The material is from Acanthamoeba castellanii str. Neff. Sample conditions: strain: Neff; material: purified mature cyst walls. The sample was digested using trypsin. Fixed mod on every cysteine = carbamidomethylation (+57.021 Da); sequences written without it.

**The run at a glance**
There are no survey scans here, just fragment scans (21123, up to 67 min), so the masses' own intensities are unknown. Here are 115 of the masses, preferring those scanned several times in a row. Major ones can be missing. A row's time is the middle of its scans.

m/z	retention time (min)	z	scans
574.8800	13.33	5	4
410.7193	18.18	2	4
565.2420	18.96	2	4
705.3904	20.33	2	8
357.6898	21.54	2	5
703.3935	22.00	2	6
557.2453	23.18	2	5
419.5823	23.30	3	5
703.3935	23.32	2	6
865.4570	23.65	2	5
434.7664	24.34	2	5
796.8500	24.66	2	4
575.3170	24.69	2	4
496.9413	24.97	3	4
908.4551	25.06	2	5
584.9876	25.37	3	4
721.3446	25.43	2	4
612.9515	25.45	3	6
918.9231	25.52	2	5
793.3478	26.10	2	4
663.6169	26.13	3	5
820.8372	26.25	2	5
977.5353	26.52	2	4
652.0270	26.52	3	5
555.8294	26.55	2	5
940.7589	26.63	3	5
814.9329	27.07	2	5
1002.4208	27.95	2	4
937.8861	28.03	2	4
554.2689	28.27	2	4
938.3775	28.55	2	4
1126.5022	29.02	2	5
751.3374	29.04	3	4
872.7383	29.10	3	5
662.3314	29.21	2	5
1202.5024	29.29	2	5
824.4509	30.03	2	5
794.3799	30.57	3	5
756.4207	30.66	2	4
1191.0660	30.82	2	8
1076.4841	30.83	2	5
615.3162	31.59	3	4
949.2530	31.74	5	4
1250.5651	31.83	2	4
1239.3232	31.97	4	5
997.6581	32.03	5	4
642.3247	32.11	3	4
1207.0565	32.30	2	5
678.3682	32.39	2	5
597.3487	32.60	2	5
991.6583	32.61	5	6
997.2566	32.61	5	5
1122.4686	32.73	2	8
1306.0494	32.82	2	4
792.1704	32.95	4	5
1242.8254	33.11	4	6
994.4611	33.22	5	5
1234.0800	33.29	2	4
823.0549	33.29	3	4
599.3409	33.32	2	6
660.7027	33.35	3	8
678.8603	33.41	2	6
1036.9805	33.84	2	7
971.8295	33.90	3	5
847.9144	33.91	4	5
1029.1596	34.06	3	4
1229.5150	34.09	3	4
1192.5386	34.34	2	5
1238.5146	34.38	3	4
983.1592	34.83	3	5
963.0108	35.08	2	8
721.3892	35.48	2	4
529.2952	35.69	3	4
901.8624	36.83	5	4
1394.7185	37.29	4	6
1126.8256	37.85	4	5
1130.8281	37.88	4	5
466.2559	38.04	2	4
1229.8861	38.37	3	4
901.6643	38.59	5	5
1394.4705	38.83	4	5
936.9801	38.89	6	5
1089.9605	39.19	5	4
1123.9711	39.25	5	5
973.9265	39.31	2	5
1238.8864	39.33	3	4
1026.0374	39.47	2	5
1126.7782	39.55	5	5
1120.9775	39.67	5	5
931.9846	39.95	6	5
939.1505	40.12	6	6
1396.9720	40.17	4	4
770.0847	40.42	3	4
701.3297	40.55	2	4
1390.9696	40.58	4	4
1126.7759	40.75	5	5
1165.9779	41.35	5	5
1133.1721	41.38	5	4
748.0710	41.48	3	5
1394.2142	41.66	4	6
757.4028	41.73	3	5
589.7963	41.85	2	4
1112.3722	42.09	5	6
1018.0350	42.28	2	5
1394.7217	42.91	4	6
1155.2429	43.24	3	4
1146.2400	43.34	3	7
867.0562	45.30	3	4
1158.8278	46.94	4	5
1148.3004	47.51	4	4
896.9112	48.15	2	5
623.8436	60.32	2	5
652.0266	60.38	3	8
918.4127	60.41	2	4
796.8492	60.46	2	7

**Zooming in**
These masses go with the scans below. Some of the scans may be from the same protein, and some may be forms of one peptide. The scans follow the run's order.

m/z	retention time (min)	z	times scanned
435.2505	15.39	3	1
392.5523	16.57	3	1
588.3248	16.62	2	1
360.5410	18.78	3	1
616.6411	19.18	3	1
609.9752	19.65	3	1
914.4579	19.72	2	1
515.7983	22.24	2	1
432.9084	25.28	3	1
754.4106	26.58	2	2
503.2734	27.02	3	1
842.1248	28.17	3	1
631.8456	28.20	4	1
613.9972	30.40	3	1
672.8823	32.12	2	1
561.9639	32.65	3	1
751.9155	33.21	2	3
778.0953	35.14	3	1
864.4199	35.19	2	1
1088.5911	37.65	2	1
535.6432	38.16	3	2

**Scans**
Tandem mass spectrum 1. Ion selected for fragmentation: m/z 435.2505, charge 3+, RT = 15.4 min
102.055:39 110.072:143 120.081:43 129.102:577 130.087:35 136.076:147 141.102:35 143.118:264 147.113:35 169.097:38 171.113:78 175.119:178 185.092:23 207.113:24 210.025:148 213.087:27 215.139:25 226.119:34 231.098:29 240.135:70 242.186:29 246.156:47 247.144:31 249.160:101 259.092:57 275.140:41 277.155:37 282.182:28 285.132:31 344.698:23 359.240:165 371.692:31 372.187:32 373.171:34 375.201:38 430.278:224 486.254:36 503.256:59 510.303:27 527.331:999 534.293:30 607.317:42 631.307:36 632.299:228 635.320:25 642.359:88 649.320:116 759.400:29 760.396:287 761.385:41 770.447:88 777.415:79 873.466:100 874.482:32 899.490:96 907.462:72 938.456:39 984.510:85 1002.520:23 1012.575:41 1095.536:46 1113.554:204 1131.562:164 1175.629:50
Matches:
- KYIEKDPALAR (0.99)
From: ATPase with chaperone activity, putative (ACA1_369850, L8GZ67)
Ions assigned: 527.331 [y5], 760.396 [b6-NH3], 430.278 [y4], 175.119 [y1], 359.240 [y3], 136.076 [imm Y], 249.160 [int(YI-CO)], 899.490 [y8], 770.447 [y7], 642.359 [y6], 777.415 [b6], 246.156 [y2], 275.140 [b2-NH3], 1012.575 [y9], 102.055 [imm E], 169.097 [int(PA)], 277.155 [int(YI)], 486.254 [int(IEKD)], 141.102 [int(PA-CO)], 373.171 [int(EKD)], 534.293 [b4], 759.400 [b6-H2O], 282.182 [int(PAL)], 510.303 [y5-NH3], 213.087 [int(DP)], 185.092 [int(DP-CO)]

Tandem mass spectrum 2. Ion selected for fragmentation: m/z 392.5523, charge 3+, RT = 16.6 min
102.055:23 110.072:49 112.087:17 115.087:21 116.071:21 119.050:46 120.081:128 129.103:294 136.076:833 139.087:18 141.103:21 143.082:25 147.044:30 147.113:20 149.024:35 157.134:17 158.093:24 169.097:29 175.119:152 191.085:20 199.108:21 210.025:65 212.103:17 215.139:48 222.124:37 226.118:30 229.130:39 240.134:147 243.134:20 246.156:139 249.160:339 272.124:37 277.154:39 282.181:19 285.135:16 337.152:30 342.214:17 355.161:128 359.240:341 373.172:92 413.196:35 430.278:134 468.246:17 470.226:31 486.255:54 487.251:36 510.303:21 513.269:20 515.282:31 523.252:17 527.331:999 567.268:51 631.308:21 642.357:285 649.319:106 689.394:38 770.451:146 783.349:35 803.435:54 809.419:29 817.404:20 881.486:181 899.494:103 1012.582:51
Relative to scan 1, the neutral mass is about 128.09 Da lighter. The peaks in common include that scan's y2, y3, y4, y5, y6, y7, y8 and y9. Moved by the same mass: scan 1's b6 to 649.319 (b5 here).
Matches:
- YIEKDPALAR (0.99)
From: ATPase with chaperone activity, putative (ACA1_369850, L8GZ67)
Ions assigned: 527.331 [y5], 136.076 [imm Y], 359.240 [y3], 249.160 [a2], 642.357 [y6], 881.486 [y8-H2O], 175.119 [y1], 770.451 [y7], 246.156 [y2], 430.278 [y4], 355.161 [int(EKD-H2O)], 649.319 [b5], 899.494 [y8], 373.172 [int(EKD)], 486.255 [int(IEKD)], 1012.582 [y9], 215.139 [int(IE-CO)], 277.154 [b2], 229.130 [y2-NH3], 470.226 [int(EKDP)], 169.097 [int(PA)], 158.093 [y1-NH3], 102.055 [imm E], 141.103 [int(PA-CO)], 510.303 [y5-NH3], 631.308 [b5-H2O], 243.134 [int(IE)], 817.404 [b7], 282.181 [int(PAL)], 342.214 [y3-NH3], 112.087 [imm R-NH3]

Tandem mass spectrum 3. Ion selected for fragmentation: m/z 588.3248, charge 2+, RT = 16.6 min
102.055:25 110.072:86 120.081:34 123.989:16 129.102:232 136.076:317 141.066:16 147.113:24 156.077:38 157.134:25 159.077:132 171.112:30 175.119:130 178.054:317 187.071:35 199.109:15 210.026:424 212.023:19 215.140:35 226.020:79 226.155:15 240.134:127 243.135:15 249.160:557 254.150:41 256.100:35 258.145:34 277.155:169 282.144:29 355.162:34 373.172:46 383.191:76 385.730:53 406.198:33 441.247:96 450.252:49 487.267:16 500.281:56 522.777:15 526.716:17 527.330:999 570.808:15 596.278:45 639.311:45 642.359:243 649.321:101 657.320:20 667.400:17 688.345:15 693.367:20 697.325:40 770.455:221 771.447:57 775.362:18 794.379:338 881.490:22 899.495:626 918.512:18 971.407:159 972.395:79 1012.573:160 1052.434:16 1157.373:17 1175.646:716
The same neutral mass as scan 2, at another charge and at about the same time. The peaks in common include that scan's b2, b5, y1, y5, y6, y7, y8 and y9.
Matches:
- YIEKDPALAR (0.99)
From: ATPase with chaperone activity, putative (ACA1_369850, L8GZ67)
Ions assigned: 527.330 [y5], 1175.646 [precursor], 899.495 [y8], 249.160 [a2], 136.076 [imm Y], 642.359 [y6], 770.455 [y7], 277.155 [b2], 1012.573 [y9], 175.119 [y1], 240.134 [int(EK-H2O)], 649.321 [b5], 441.247 [y8-H2O++], 385.730 [y7++], 450.252 [y8++], 373.172 [int(EKD)], 215.140 [int(IE-CO)], 258.145 [int(EK)], 355.162 [int(EKD-H2O)], 406.198 [b3], 102.055 [imm E], 881.490 [y8-H2O], 243.135 [int(IE)]

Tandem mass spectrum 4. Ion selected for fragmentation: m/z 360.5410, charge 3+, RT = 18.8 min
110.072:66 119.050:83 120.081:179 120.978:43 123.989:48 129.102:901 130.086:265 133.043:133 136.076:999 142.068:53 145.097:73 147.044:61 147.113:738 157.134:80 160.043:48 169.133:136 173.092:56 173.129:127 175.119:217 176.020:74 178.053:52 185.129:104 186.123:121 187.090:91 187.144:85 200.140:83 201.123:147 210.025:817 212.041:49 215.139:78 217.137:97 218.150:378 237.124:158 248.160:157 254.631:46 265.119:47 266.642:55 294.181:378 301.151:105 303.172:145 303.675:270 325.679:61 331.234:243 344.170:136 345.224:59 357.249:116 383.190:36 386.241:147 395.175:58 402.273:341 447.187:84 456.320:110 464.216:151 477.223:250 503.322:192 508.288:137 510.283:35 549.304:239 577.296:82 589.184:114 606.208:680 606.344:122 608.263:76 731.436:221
Matches:
- YGKDITALAK (0.99)
From: ATPase with chaperone activity, putative (ACA1_369850, L8GZ67)
Ions assigned: 136.076 [imm Y], 129.102 [y1-H2O], 147.113 [y1], 218.150 [y2], 402.273 [y4], 130.086 [y1-NH3], 331.234 [y3], 549.304 [a5], 731.436 [y7], 503.322 [y5], 464.216 [b4], 201.123 [y2-NH3], 301.151 [int(GKD)], 447.187 [b4-NH3], 200.140 [y2-H2O], 577.296 [b5]

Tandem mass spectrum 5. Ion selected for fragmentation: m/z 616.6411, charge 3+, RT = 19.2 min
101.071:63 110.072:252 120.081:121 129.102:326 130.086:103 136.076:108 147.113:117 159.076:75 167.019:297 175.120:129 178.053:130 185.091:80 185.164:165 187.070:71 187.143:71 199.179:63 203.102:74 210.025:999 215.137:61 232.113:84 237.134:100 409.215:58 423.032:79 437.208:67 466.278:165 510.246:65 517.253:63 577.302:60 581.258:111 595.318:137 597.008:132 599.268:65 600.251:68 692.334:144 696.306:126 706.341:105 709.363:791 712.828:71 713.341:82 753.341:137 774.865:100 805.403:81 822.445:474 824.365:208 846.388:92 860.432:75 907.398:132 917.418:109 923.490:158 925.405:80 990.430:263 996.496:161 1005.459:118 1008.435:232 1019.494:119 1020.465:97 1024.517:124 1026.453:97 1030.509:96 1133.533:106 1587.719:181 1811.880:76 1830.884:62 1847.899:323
Matches:
- GELHCVGATTLNEYRK (0.99)
From: ATPase with chaperone activity, putative (ACA1_369850, L8GZ67)
Ions assigned: 709.363 [y5], 822.445 [y6], 129.102 [y1-H2O], 1847.899 [precursor], 110.072 [imm H], 1008.435 [b10-H2O], 824.365 [b8], 466.278 [y3], 923.490 [y7], 692.334 [y5-NH3], 753.341 [b7], 595.318 [y4], 907.398 [b9-H2O], 696.306 [b6], 1024.517 [y8], 147.113 [y1], 136.076 [imm Y], 706.341 [y12++], 130.086 [y1-NH3], 774.865 [y13++], 1026.453 [b10], 805.403 [y6-NH3], 925.405 [b9], 159.076 [a2], 187.070 [b2], 437.208 [b4], 510.246 [int(LHCV)], 577.302 [y4-H2O], 409.215 [a4]

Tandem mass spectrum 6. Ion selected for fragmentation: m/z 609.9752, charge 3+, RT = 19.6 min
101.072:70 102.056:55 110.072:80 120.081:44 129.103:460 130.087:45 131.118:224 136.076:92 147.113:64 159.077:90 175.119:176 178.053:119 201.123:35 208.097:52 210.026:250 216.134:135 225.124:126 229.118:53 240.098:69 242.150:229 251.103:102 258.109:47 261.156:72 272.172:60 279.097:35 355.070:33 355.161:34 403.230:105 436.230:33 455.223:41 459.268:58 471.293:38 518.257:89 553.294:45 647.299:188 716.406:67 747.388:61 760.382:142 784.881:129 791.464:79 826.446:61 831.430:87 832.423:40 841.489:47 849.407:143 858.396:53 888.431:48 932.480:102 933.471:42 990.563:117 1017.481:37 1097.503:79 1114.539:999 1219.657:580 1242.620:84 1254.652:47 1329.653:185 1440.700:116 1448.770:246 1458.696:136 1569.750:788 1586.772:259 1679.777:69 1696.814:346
Matches:
- LQQESKPEQIEDLDR (0.99)
From: ATPase with chaperone activity, putative (ACA1_369850, L8GZ67)
Ions assigned: 1114.539 [y9], 1569.750 [y13-NH3], 1696.814 [y14-H2O], 1586.772 [y13], 242.150 [b2], 647.299 [y5], 1329.653 [y11], 175.119 [y1], 849.407 [y14-NH3++], 760.382 [y6], 1458.696 [y12], 216.134 [int(SK)], 784.881 [y13-H2O++], 225.124 [b2-NH3], 1440.700 [y12-H2O], 403.230 [y3], 518.257 [y4], 1242.620 [y10], 1097.503 [y9-NH3], 101.072 [imm Q], 240.098 [int(QE-H2O)], 102.056 [imm E], 229.118 [int(DL)], 888.431 [y7], 258.109 [int(QE)], 1017.481 [y8], 201.123 [int(DL-CO)], 355.161 [int(PEQ)]

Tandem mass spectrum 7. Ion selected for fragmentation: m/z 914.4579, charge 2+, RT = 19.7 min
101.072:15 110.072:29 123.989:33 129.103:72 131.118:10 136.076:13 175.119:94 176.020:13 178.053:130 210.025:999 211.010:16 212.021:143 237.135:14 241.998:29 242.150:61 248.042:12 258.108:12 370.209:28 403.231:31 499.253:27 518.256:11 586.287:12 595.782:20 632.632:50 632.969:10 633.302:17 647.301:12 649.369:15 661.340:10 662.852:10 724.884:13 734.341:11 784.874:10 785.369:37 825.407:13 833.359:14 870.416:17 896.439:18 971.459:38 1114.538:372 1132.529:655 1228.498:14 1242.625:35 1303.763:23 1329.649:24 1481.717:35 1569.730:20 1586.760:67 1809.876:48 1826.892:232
Same neutral mass as scan 6, in a different charge state and at about the same time. Shared peaks include scan 6's y1, y3, y4, y5, y9, y10, y11 and y13.
Matches:
- LQQESKPEQIEDLDR (0.99)
From: ATPase with chaperone activity, putative (ACA1_369850, L8GZ67)
Ions assigned: 1114.538 [y9], 175.119 [y1], 1586.760 [y13], 242.150 [b2], 785.369 [y13-NH3++], 1242.625 [y10], 403.231 [y3], 370.209 [b3], 499.253 [b4], 1329.649 [y11], 1569.730 [y13-NH3], 101.072 [imm Q], 647.301 [y5], 586.287 [b5], 518.256 [y4], 784.874 [y13-H2O++]

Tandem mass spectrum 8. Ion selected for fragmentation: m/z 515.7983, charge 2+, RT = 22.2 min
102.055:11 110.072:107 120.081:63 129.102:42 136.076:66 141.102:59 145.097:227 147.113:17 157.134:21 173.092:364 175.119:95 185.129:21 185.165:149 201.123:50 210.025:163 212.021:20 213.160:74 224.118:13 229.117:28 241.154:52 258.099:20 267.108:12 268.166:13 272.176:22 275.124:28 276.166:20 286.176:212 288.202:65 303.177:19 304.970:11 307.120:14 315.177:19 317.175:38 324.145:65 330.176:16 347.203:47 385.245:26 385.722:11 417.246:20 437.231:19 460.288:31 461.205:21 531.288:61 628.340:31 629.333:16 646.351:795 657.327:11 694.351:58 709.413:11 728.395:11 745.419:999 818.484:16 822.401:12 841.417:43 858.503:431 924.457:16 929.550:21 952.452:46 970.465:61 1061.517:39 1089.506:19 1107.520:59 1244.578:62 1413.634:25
Matches:
- TAIVEGLATR (0.99)
From: ATPase with chaperone activity, putative (ACA1_369850, L8GZ67)
Ions assigned: 745.419 [y7], 646.351 [y6], 858.503 [y8], 173.092 [b2], 145.097 [a2], 286.176 [b3], 185.165 [int(IV-CO)], 175.119 [y1], 213.160 [int(IV)], 201.123 [int(VE-CO)], 347.203 [y3], 628.340 [y6-H2O], 460.288 [y4], 229.117 [int(VE)], 385.245 [b4], 157.134 [int(AI-CO)], 185.129 [int(AI)], 276.166 [y2], 330.176 [y3-NH3], 268.166 [b3-H2O], 102.055 [imm E], 728.395 [y7-NH3]

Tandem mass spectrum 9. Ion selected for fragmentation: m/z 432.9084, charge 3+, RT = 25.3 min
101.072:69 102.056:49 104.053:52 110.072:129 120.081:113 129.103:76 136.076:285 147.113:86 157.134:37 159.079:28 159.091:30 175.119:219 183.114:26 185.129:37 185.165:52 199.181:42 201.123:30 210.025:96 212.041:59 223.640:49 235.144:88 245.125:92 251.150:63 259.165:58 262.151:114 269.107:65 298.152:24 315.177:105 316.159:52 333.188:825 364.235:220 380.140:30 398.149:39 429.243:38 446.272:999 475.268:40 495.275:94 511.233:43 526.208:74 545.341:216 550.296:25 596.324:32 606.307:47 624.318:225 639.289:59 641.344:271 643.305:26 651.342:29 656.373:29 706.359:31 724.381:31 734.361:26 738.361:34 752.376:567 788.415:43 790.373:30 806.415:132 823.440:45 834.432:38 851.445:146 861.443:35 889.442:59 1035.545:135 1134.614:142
Matches:
- LLHMEQVLASR (0.99)
From: ATPase with chaperone activity, putative (ACA1_369850, L8GZ67)
Ions assigned: 446.272 [y4], 333.188 [y3], 752.376 [b6], 624.318 [b5], 364.235 [b3], 175.119 [y1], 545.341 [y5], 851.445 [b7], 110.072 [imm H], 262.151 [y2], 315.177 [y3-H2O], 495.275 [b4], 245.125 [y2-NH3], 526.208 [int(HMEQ)], 101.072 [imm Q], 269.107 [int(HM)], 251.150 [int(LH)], 104.053 [imm M], 316.159 [y3-NH3], 223.640 [y4++], 102.056 [imm E], 606.307 [b5-H2O], 511.233 [int(LHME)], 199.181 [a2], 398.149 [int(HME)], 429.243 [y4-NH3], 157.134 [int(LA-CO)], 185.129 [int(LA)], 596.324 [a5], 724.381 [a6], 380.140 [int(HME-H2O)], 656.373 [y6-NH3], 734.361 [b6-H2O]

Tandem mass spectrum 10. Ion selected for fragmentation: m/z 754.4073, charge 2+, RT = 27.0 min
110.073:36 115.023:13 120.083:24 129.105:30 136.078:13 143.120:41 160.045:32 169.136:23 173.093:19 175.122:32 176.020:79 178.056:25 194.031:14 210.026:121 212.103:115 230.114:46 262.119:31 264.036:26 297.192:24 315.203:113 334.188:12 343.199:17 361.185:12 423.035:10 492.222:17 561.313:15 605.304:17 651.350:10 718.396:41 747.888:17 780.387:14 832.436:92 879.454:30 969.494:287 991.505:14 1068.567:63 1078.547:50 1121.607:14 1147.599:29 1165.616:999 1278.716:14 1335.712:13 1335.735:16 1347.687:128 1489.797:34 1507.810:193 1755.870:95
Matches:
- ATGIPVHNLLMGER (0.99)
From: ATPase with chaperone activity, putative (ACA1_369850, L8GZ67)
Ions assigned: 1165.616 [y10], 969.494 [y8], 1507.810 [precursor], 212.103 [b3-H2O], 315.203 [a4], 832.436 [y7], 1068.567 [y9], 230.114 [b3], 718.396 [y6], 110.073 [imm H], 175.122 [y1], 1147.599 [y10-H2O], 173.093 [b2], 605.304 [y5], 492.222 [y4], 343.199 [b4], 561.313 [int(PVHNL)], 1278.716 [y11], 1335.712 [y12], 334.188 [int(PVH)], 361.185 [y3]

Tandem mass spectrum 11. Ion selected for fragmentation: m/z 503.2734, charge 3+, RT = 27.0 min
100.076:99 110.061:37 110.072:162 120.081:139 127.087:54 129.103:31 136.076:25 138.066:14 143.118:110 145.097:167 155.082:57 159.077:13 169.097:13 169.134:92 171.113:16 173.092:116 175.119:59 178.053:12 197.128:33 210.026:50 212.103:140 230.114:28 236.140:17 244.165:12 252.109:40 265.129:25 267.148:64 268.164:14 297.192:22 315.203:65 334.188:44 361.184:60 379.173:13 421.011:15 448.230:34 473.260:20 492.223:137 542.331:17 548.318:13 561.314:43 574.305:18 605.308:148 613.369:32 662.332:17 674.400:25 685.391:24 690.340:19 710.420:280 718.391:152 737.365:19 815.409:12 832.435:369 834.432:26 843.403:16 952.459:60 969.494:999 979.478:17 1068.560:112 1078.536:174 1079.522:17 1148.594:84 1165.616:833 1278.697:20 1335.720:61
Same neutral mass as scan 10, at another charge and at about the same time. The peaks in common include scan 10's y5, y6, y7, y8, y9, y10, y11 and y12.
Matches:
- ATGIPVHNLLMGER (0.99)
From: ATPase with chaperone activity, putative (ACA1_369850, L8GZ67)
Ions assigned: 969.494 [y8], 1165.616 [y10], 832.435 [y7], 145.097 [a2], 110.072 [imm H], 718.391 [y6], 605.308 [y5], 212.103 [b3-H2O], 492.223 [y4], 173.092 [b2], 1068.560 [y9], 143.118 [int(GI-CO)], 169.134 [int(PV-CO)], 1148.594 [y10-NH3], 1335.720 [y12], 361.184 [y3], 952.459 [y8-NH3], 175.119 [y1], 155.082 [b2-H2O], 334.188 [int(PVH)], 561.314 [int(PVHNL)], 252.109 [int(HN)], 448.230 [int(PVHN)], 197.128 [int(PV)], 230.114 [b3], 674.400 [int(PVHNLL)], 1278.697 [y11], 574.305 [y10-H2O++], 171.113 [int(GI)], 268.164 [int(GIP)], 159.077 [int(TG)], 815.409 [y7-NH3]

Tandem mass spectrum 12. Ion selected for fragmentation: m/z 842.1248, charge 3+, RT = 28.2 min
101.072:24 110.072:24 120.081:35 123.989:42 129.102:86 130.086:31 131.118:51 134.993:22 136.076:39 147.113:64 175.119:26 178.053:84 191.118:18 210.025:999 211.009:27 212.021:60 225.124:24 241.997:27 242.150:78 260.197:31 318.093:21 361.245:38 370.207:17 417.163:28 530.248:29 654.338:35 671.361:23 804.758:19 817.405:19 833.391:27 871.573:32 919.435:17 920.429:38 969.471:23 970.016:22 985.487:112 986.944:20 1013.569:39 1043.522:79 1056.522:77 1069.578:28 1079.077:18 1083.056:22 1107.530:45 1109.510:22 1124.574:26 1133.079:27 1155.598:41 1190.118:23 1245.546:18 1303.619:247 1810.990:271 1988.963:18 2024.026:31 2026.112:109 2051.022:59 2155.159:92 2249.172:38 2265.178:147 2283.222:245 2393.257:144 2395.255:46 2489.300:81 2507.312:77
Against scan 6, this peptide measures about 696.45 Da heavier. Shared peaks include scan 6's b2. Moved by the same mass: scan 6's y1 to 871.573 (y7 here), y9 to 1810.990 (y15 here), y11 to 2026.112 (y17 here), y12 to 2155.159 (y18 here), y13 to 2283.222 (y19 here).
Matches:
- LQQESKPEQIEDLDRQIITLK (0.99)
From: ATPase with chaperone activity, putative (ACA1_369850, L8GZ67)
Ions assigned: 1810.990 [y15], 2283.222 [y19], 2265.178 [b19], 2393.257 [y20-H2O], 2026.112 [y17], 2155.159 [y18], 129.102 [y1-H2O], 242.150 [b2], 147.113 [y1], 2051.022 [b17], 1013.569 [y17++], 361.245 [y3], 871.573 [y7], 130.086 [y1-NH3], 260.197 [y2], 1069.578 [y18-NH3++], 1133.079 [b19++], 1124.574 [b19-NH3++], 101.072 [imm Q], 225.124 [b2-NH3], 969.471 [b16++], 370.207 [b3]

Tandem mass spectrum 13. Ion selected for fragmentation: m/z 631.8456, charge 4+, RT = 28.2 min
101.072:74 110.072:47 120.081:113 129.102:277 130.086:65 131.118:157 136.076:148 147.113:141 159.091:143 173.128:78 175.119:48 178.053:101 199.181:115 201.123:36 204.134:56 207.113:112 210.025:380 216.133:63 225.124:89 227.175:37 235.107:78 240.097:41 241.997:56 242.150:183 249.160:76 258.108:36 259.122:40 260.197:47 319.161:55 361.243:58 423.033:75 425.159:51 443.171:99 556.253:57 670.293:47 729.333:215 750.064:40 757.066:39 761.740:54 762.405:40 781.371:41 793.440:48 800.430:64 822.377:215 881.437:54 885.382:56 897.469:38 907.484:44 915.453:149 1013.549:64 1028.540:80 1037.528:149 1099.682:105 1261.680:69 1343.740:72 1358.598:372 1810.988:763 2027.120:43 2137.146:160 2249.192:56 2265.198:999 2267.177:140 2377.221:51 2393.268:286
Same neutral mass as scan 12, at another charge and at about the same time. The peaks in common include scan 12's b2, b19, y1, y2, y3, y15 and y17++.
Matches:
- LQQESKPEQIEDLDRQIITLK (0.90)
From: ATPase with chaperone activity, putative (ACA1_369850, L8GZ67)
Ions assigned: 2265.198 [b19], 1810.988 [y15], 2393.268 [y20-H2O], 129.102 [y1-H2O], 242.150 [b2], 2137.146 [y18-H2O], 147.113 [y1], 199.181 [int(II-CO)], 1099.682 [y9], 225.124 [b2-NH3], 101.072 [imm Q], 1343.740 [y11], 130.086 [y1-NH3], 1013.549 [y17++], 216.133 [int(SK)], 361.243 [y3], 761.740 [y19+++], 260.197 [y2], 240.097 [int(QE-H2O)], 897.469 [y15-NH3++], 227.175 [int(II)], 258.108 [int(QE)]

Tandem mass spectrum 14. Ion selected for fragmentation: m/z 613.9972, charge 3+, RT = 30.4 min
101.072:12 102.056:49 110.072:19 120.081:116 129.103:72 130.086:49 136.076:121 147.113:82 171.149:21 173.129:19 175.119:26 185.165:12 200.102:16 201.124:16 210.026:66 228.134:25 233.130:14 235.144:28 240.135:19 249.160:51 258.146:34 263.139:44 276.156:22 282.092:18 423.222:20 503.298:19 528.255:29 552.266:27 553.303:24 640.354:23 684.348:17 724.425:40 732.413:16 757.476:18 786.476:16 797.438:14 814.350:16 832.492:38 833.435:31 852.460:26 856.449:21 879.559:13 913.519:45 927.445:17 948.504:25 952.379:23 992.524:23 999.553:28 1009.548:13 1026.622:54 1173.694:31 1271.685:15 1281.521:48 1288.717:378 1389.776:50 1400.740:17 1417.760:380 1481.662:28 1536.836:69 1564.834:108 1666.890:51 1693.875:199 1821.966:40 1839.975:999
Matches:
- RRPYQIVLFDEFEK (0.99)
From: ATPase with chaperone activity, putative (ACA1_369850, L8GZ67)
Ions assigned: 1839.975 [precursor], 1417.760 [b11], 1288.717 [b10], 1693.875 [b13], 136.076 [imm Y], 120.081 [imm F], 1564.834 [b12], 147.113 [y1], 129.103 [y1-H2O], 1536.836 [a12], 1026.622 [b8], 130.086 [y1-NH3], 102.056 [imm E], 258.146 [y2-H2O], 1173.694 [b9], 833.435 [y13-H2O++], 552.266 [y4], 276.156 [y2], 423.222 [y3], 684.348 [b5-NH3], 927.445 [y7], 1400.740 [b11-NH3], 814.350 [y6], 1271.685 [b10-NH3], 797.438 [b6-NH3], 101.072 [imm Q]

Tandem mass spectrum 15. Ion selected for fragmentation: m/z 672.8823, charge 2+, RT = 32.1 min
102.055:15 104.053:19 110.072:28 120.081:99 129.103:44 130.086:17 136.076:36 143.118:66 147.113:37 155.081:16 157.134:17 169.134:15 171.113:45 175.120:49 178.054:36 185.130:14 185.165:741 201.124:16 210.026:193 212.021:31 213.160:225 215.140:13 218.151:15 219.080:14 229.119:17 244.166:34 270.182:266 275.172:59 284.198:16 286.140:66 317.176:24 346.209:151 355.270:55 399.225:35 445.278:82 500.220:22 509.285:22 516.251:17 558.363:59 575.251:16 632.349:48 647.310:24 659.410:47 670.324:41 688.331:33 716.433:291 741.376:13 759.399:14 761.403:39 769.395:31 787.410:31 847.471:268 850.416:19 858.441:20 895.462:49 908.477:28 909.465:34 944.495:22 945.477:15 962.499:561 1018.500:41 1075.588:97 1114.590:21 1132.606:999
Matches:
- VIGLDMGTLVAGAK (0.99)
From: ATPase with chaperone activity, putative (ACA1_369850, L8GZ67)
Ions assigned: 1132.606 [y12], 185.165 [a2], 962.499 [y10], 716.433 [y8], 847.471 [y9], 270.182 [b3], 213.160 [b2], 346.209 [y4], 1075.588 [y11], 445.278 [y5], 286.140 [int(GLD)], 143.118 [int(IG-CO)], 558.363 [y6], 275.172 [y3], 659.410 [y7], 171.113 [int(IG)], 129.103 [y1-H2O], 147.113 [y1], 399.225 [int(IGLD)], 769.395 [b8-H2O], 787.410 [b8], 944.495 [y10-H2O], 1114.590 [y12-H2O], 104.053 [imm M], 130.086 [y1-NH3], 229.119 [int(LD)], 201.124 [y2-NH3], 284.198 [int(IGL)], 945.477 [y10-NH3], 218.151 [y2], 215.140 [int(TL)]

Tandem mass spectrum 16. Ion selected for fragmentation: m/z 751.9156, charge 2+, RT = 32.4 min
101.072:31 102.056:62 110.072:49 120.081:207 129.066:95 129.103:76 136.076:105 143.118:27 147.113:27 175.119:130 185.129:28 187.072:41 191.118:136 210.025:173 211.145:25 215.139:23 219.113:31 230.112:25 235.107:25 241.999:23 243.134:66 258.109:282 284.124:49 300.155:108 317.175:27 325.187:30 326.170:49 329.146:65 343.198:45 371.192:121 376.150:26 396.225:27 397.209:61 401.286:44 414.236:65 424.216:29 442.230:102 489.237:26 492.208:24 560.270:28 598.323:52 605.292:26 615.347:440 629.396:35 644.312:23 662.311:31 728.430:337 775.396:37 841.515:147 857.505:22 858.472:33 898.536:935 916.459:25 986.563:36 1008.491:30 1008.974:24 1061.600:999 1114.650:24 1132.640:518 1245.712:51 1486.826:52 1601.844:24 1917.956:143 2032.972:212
Matches:
- AGELAYGIIPTLER (0.99)
From: ATPase with chaperone activity, putative (ACA1_369850, L8GZ67)
Ions assigned: 1061.600 [y9], 898.536 [y8], 1132.640 [y10], 615.347 [y5], 728.430 [y6], 258.109 [b3], 841.515 [y7], 175.119 [y1], 371.192 [b4], 300.155 [int(GEL)], 136.076 [imm Y], 442.230 [b5], 129.066 [b2], 243.134 [int(EL)], 414.236 [a5], 102.056 [imm E], 598.323 [y5-NH3], 1245.712 [y11], 343.198 [a4], 187.072 [int(GE)], 775.396 [b8], 101.072 [a2], 662.311 [b7], 424.216 [b5-H2O], 185.129 [int(LA)], 605.292 [b6], 211.145 [int(IP)], 235.107 [int(AY)], 230.112 [a3], 215.139 [int(TL)]

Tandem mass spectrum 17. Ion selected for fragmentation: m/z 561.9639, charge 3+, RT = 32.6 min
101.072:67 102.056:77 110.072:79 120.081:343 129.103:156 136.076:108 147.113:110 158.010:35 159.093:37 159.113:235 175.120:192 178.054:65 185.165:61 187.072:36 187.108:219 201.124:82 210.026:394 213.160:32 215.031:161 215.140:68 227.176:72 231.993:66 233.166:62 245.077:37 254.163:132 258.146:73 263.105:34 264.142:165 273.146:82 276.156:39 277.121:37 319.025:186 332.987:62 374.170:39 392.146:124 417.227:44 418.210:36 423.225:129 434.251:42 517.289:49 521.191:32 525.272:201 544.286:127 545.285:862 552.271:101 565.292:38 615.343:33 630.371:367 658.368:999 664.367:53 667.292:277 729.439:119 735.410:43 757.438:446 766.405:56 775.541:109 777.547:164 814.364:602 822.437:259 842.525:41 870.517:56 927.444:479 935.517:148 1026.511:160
Against scan 14, the neutral mass is about 156.10 Da lighter. The peaks in common include scan 14's y1, y2, y3, y4, y6 and y7. Moved by the same mass: that scan's b8 to 870.517 (b7 here).
Matches:
- RPYQIVLFDEFEK (0.99)
From: ATPase with chaperone activity, putative (ACA1_369850, L8GZ67)
Ions assigned: 658.368 [b5], 545.285 [b4], 814.364 [y6], 927.444 [y7], 757.438 [b6], 630.371 [a5], 120.081 [imm F], 667.292 [y5], 264.142 [b4-H2O++], 1026.511 [y8], 129.103 [y1-H2O], 254.163 [b2], 423.225 [y3], 392.146 [int(FDE)], 729.439 [a6], 147.113 [y1], 136.076 [imm Y], 552.271 [y4], 273.146 [b4++], 102.056 [imm E], 258.146 [y2-H2O], 101.072 [imm Q], 185.165 [int(IV-CO)], 870.517 [b7], 517.289 [a4], 417.227 [b3], 842.525 [a7], 276.156 [y2], 277.121 [int(EF)], 245.077 [int(DE)], 263.105 [int(FD)], 213.160 [int(IV)], 521.191 [int(DEFE)]
Probably mixed in: SVLSAAVEAFK (2+, m/z 561.31): 187.108 [b2], 664.367 [y6], 735.410 [y7], 822.437 [y8], 935.517 [y9]

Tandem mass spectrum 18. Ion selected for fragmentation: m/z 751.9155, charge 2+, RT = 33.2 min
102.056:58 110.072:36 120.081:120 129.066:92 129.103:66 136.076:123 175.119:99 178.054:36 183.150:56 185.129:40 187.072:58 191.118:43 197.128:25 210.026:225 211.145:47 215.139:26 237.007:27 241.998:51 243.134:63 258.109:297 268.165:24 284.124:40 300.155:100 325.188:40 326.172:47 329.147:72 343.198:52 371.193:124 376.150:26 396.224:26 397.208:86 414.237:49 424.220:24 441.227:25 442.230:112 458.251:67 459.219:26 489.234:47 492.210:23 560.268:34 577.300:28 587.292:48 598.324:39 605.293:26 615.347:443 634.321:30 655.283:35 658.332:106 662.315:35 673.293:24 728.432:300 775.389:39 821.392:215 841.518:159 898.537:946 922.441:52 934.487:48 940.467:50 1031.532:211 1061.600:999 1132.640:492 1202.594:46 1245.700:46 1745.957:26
Same precursor as scan 16. Recurring here: scan 16's b7, y1, y5, y6, y7, y8, y9 and y10.
Matches:
- AGELAYGIIPTLER (0.99)
From: ATPase with chaperone activity, putative (ACA1_369850, L8GZ67)
Ions assigned: 1061.600 [y9], 898.537 [y8], 1132.640 [y10], 615.347 [y5], 728.432 [y6], 258.109 [b3], 841.518 [y7], 371.193 [b4], 136.076 [imm Y], 442.230 [b5], 300.155 [int(GEL)], 175.119 [y1], 129.066 [b2], 243.134 [int(EL)], 187.072 [int(GE)], 102.056 [imm E], 183.150 [int(IP-CO)], 343.198 [a4], 414.237 [a5], 211.145 [int(IP)], 185.129 [int(LA)], 598.324 [y5-NH3], 662.315 [b7], 634.321 [a7], 577.300 [a6], 215.139 [int(TL)], 605.293 [b6], 197.128 [int(TL-H2O)], 424.220 [b5-H2O]

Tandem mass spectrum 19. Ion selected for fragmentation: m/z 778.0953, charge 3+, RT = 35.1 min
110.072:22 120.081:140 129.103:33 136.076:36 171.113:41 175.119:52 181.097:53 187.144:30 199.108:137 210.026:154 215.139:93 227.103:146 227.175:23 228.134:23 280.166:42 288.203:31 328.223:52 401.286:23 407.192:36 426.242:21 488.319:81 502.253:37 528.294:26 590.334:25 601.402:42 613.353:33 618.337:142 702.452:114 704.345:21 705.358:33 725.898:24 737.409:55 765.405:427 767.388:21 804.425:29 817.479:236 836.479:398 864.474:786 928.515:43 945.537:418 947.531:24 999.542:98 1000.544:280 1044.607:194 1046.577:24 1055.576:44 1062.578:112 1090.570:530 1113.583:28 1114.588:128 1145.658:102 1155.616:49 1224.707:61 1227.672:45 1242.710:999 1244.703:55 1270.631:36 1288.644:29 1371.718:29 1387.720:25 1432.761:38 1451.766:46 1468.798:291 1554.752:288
Matches:
- RFQSVFVPEPTVQDTISILR (0.99)
From: ATPase with chaperone activity, putative (ACA1_369850, L8GZ67)
Ions assigned: 1242.710 [y11], 864.474 [b7], 1090.570 [b9], 765.405 [b6], 945.537 [y8], 836.479 [a7], 1468.798 [y13], 817.479 [y7], 1044.607 [y9], 227.103 [int(PE)], 618.337 [b5], 120.081 [imm F], 199.108 [int(PT)], 702.452 [y6], 1062.578 [a9], 1145.658 [y10], 215.139 [int(TI)], 488.319 [y4], 1224.707 [y11-H2O], 737.409 [a6], 181.097 [int(PT-H2O)], 175.119 [y1], 1451.766 [y13-NH3], 928.515 [y8-NH3], 601.402 [y5], 171.113 [int(PT-CO)], 288.203 [y2], 187.144 [int(TI-CO)], 725.898 [y13-H2O++], 228.134 [int(VQ)], 401.286 [y3], 227.175 [int(IL)]

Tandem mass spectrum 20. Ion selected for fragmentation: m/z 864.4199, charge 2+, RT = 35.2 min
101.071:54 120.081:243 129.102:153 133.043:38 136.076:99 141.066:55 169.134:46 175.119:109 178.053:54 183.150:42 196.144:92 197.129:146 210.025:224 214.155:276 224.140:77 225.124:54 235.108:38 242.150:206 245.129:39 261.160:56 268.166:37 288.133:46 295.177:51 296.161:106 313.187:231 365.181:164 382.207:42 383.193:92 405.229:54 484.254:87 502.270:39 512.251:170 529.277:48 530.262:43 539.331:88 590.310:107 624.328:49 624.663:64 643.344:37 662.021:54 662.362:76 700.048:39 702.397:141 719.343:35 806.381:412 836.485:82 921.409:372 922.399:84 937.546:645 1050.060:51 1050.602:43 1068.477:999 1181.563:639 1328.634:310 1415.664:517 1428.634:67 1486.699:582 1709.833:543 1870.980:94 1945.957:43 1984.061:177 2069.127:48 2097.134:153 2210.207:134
Matches:
- QLASFLFDSENAMVR (0.90)
From: ATPase with chaperone activity, putative (ACA1_369850, L8GZ67)
Ions assigned: 1068.477 [y9], 1181.563 [y10], 1486.699 [y13], 1415.664 [y12], 806.381 [y7], 921.409 [y8], 1328.634 [y11], 214.155 [a2], 120.081 [imm F], 313.187 [b3], 242.150 [b2], 175.119 [y1], 590.310 [y5], 296.161 [b3-NH3], 383.193 [b4-NH3], 224.140 [b2-H2O], 261.160 [int(FL)], 405.229 [y3], 101.071 [a1], 225.124 [b2-NH3], 295.177 [b3-H2O], 529.277 [b5-H2O], 530.262 [b5-NH3], 382.207 [b4-H2O], 235.108 [int(SF)], 643.344 [b6-NH3], 719.343 [y6]

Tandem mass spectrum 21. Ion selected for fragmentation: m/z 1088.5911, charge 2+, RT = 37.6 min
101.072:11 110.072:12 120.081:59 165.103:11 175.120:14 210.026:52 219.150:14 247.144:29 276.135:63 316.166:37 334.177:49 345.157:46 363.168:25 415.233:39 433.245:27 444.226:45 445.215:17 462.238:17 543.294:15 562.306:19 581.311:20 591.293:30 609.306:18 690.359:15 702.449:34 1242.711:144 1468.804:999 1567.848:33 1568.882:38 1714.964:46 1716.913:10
Compared with scan 19, this peptide measures about 156.10 Da lighter. The peaks in common include that scan's y1, y6, y11 and y13. Shifted by that mass: scan 19's b5 to 462.238 (b4 here), b6 to 609.306 (b5 here).
Matches:
- FQSVFVPEPTVQDTISILR (0.90)
From: ATPase with chaperone activity, putative (ACA1_369850, L8GZ67)
Ions assigned: 1468.804 [y13], 1242.711 [y11], 276.135 [b2], 120.081 [imm F], 334.177 [int(SVF)], 345.157 [b3-H2O], 1714.964 [y15], 444.226 [b4-H2O], 316.166 [int(SVF-H2O)], 702.449 [y6], 591.293 [b5-H2O], 247.144 [int(VF)], 433.245 [int(SVFV)], 363.168 [b3], 581.311 [a5], 609.306 [b5], 462.238 [b4], 445.215 [b4-NH3], 690.359 [b6-H2O], 219.150 [int(VF-CO)], 175.120 [y1], 101.072 [imm Q]

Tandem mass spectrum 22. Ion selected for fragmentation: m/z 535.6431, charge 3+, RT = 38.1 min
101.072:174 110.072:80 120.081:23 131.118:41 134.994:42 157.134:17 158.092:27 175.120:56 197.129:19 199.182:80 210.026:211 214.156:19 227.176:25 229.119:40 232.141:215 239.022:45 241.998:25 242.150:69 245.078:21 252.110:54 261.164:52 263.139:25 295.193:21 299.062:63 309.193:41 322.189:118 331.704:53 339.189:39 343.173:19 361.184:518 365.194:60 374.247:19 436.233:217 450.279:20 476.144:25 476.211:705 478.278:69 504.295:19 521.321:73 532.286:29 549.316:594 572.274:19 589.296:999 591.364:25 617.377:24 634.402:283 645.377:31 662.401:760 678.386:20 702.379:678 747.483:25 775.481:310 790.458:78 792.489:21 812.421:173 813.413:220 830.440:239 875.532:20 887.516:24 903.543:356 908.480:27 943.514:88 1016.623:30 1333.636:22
Matches:
- AIHNILLQILDEGR (0.99)
From: ATPase with chaperone activity, putative (ACA1_369850, L8GZ67)
Ions assigned: 589.296 [y5], 662.401 [b6], 476.211 [y4], 702.379 [y6], 549.316 [b5], 361.184 [y3], 903.543 [b8], 775.481 [b7], 634.402 [a6], 830.440 [y7], 813.413 [y7-NH3], 436.233 [b4], 232.141 [y2], 101.072 [imm Q], 812.421 [y7-H2O], 322.189 [b3], 943.514 [y8], 110.072 [imm H], 199.182 [int(IL-CO)], 521.321 [a5], 242.150 [int(LQ)], 478.278 [int(IHNI)], 365.194 [int(IHN)], 175.120 [y1], 252.110 [int(HN)], 331.704 [b6++], 229.119 [int(LD)], 645.377 [b6-NH3], 1016.623 [b9], 532.286 [b5-NH3], 158.092 [y1-NH3], 227.176 [int(IL)], 245.078 [int(DE)], 678.386 [b12-H2O++], 214.156 [int(LQ-CO)], 572.274 [y5-NH3], 343.173 [y3-H2O], 157.134 [a2]

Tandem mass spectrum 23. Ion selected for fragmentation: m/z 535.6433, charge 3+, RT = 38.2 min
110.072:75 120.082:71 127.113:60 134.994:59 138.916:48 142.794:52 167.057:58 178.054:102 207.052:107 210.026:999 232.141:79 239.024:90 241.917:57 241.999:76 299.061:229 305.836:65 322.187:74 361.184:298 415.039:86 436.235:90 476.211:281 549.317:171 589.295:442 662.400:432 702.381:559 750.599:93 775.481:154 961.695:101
The same precursor as scan 22 and at about the same time. The peaks in common include scan 22's b5, b6, b7, y2, y3, y4, y5 and y6.
Matches:
- AIHNILLQILDEGR (0.99)
From: ATPase with chaperone activity, putative (ACA1_369850, L8GZ67)
Ions assigned: 702.381 [y6], 589.295 [y5], 662.400 [b6], 361.184 [y3], 476.211 [y4], 549.317 [b5], 775.481 [b7], 436.235 [b4], 232.141 [y2], 110.072 [imm H], 322.187 [b3]

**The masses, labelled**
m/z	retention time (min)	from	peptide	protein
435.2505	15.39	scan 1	KYIEKDPALAR	ATPase with chaperone activity, putative (L8GZ67)
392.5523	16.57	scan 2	YIEKDPALAR	ATPase with chaperone activity, putative (L8GZ67)
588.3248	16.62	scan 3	YIEKDPALAR	ATPase with chaperone activity, putative (L8GZ67)
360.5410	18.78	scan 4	YGKDITALAK	ATPase with chaperone activity, putative (L8GZ67)
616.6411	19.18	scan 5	GELHCVGATTLNEYRK	ATPase with chaperone activity, putative (L8GZ67)
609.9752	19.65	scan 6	LQQESKPEQIEDLDR	ATPase with chaperone activity, putative (L8GZ67)
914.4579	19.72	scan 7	LQQESKPEQIEDLDR	ATPase with chaperone activity, putative (L8GZ67)
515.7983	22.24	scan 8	TAIVEGLATR	ATPase with chaperone activity, putative (L8GZ67)
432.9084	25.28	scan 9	LLHMEQVLASR	ATPase with chaperone activity, putative (L8GZ67)
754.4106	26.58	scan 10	ATGIPVHNLLMGER	ATPase with chaperone activity, putative (L8GZ67)
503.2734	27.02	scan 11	ATGIPVHNLLMGER	ATPase with chaperone activity, putative (L8GZ67)
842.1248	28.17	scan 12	LQQESKPEQIEDLDRQIITLK	ATPase with chaperone activity, putative (L8GZ67)
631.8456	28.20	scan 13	LQQESKPEQIEDLDRQIITLK	ATPase with chaperone activity, putative (L8GZ67)
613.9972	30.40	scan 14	RRPYQIVLFDEFEK	ATPase with chaperone activity, putative (L8GZ67)
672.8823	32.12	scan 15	VIGLDMGTLVAGAK	ATPase with chaperone activity, putative (L8GZ67)
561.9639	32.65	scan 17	RPYQIVLFDEFEK	ATPase with chaperone activity, putative (L8GZ67)
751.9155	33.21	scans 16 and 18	AGELAYGIIPTLER	ATPase with chaperone activity, putative (L8GZ67)
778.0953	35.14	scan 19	RFQSVFVPEPTVQDTISILR	ATPase with chaperone activity, putative (L8GZ67)
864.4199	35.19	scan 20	QLASFLFDSENAMVR	ATPase with chaperone activity, putative (L8GZ67)
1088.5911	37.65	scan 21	FQSVFVPEPTVQDTISILR	ATPase with chaperone activity, putative (L8GZ67)
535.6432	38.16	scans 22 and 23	AIHNILLQILDEGR	ATPase with chaperone activity, putative (L8GZ67)

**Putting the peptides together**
- Scans 1, 2, 3, 4, 5, 6, 7, 8, 9, 10, 11, 12, 13, 14, 15, 16, 17, 18, 19, 20, 21, 22 and 23: 17 peptides of ATPase with chaperone activity, putative (ACA1_369850, L8GZ67). These scans cover residues 63-72, 112-121, 136-149, 205-250, 302-322, 397-410, 439-452, 455-465, 499-513, 550-563 and 567-580 of its 785 residues.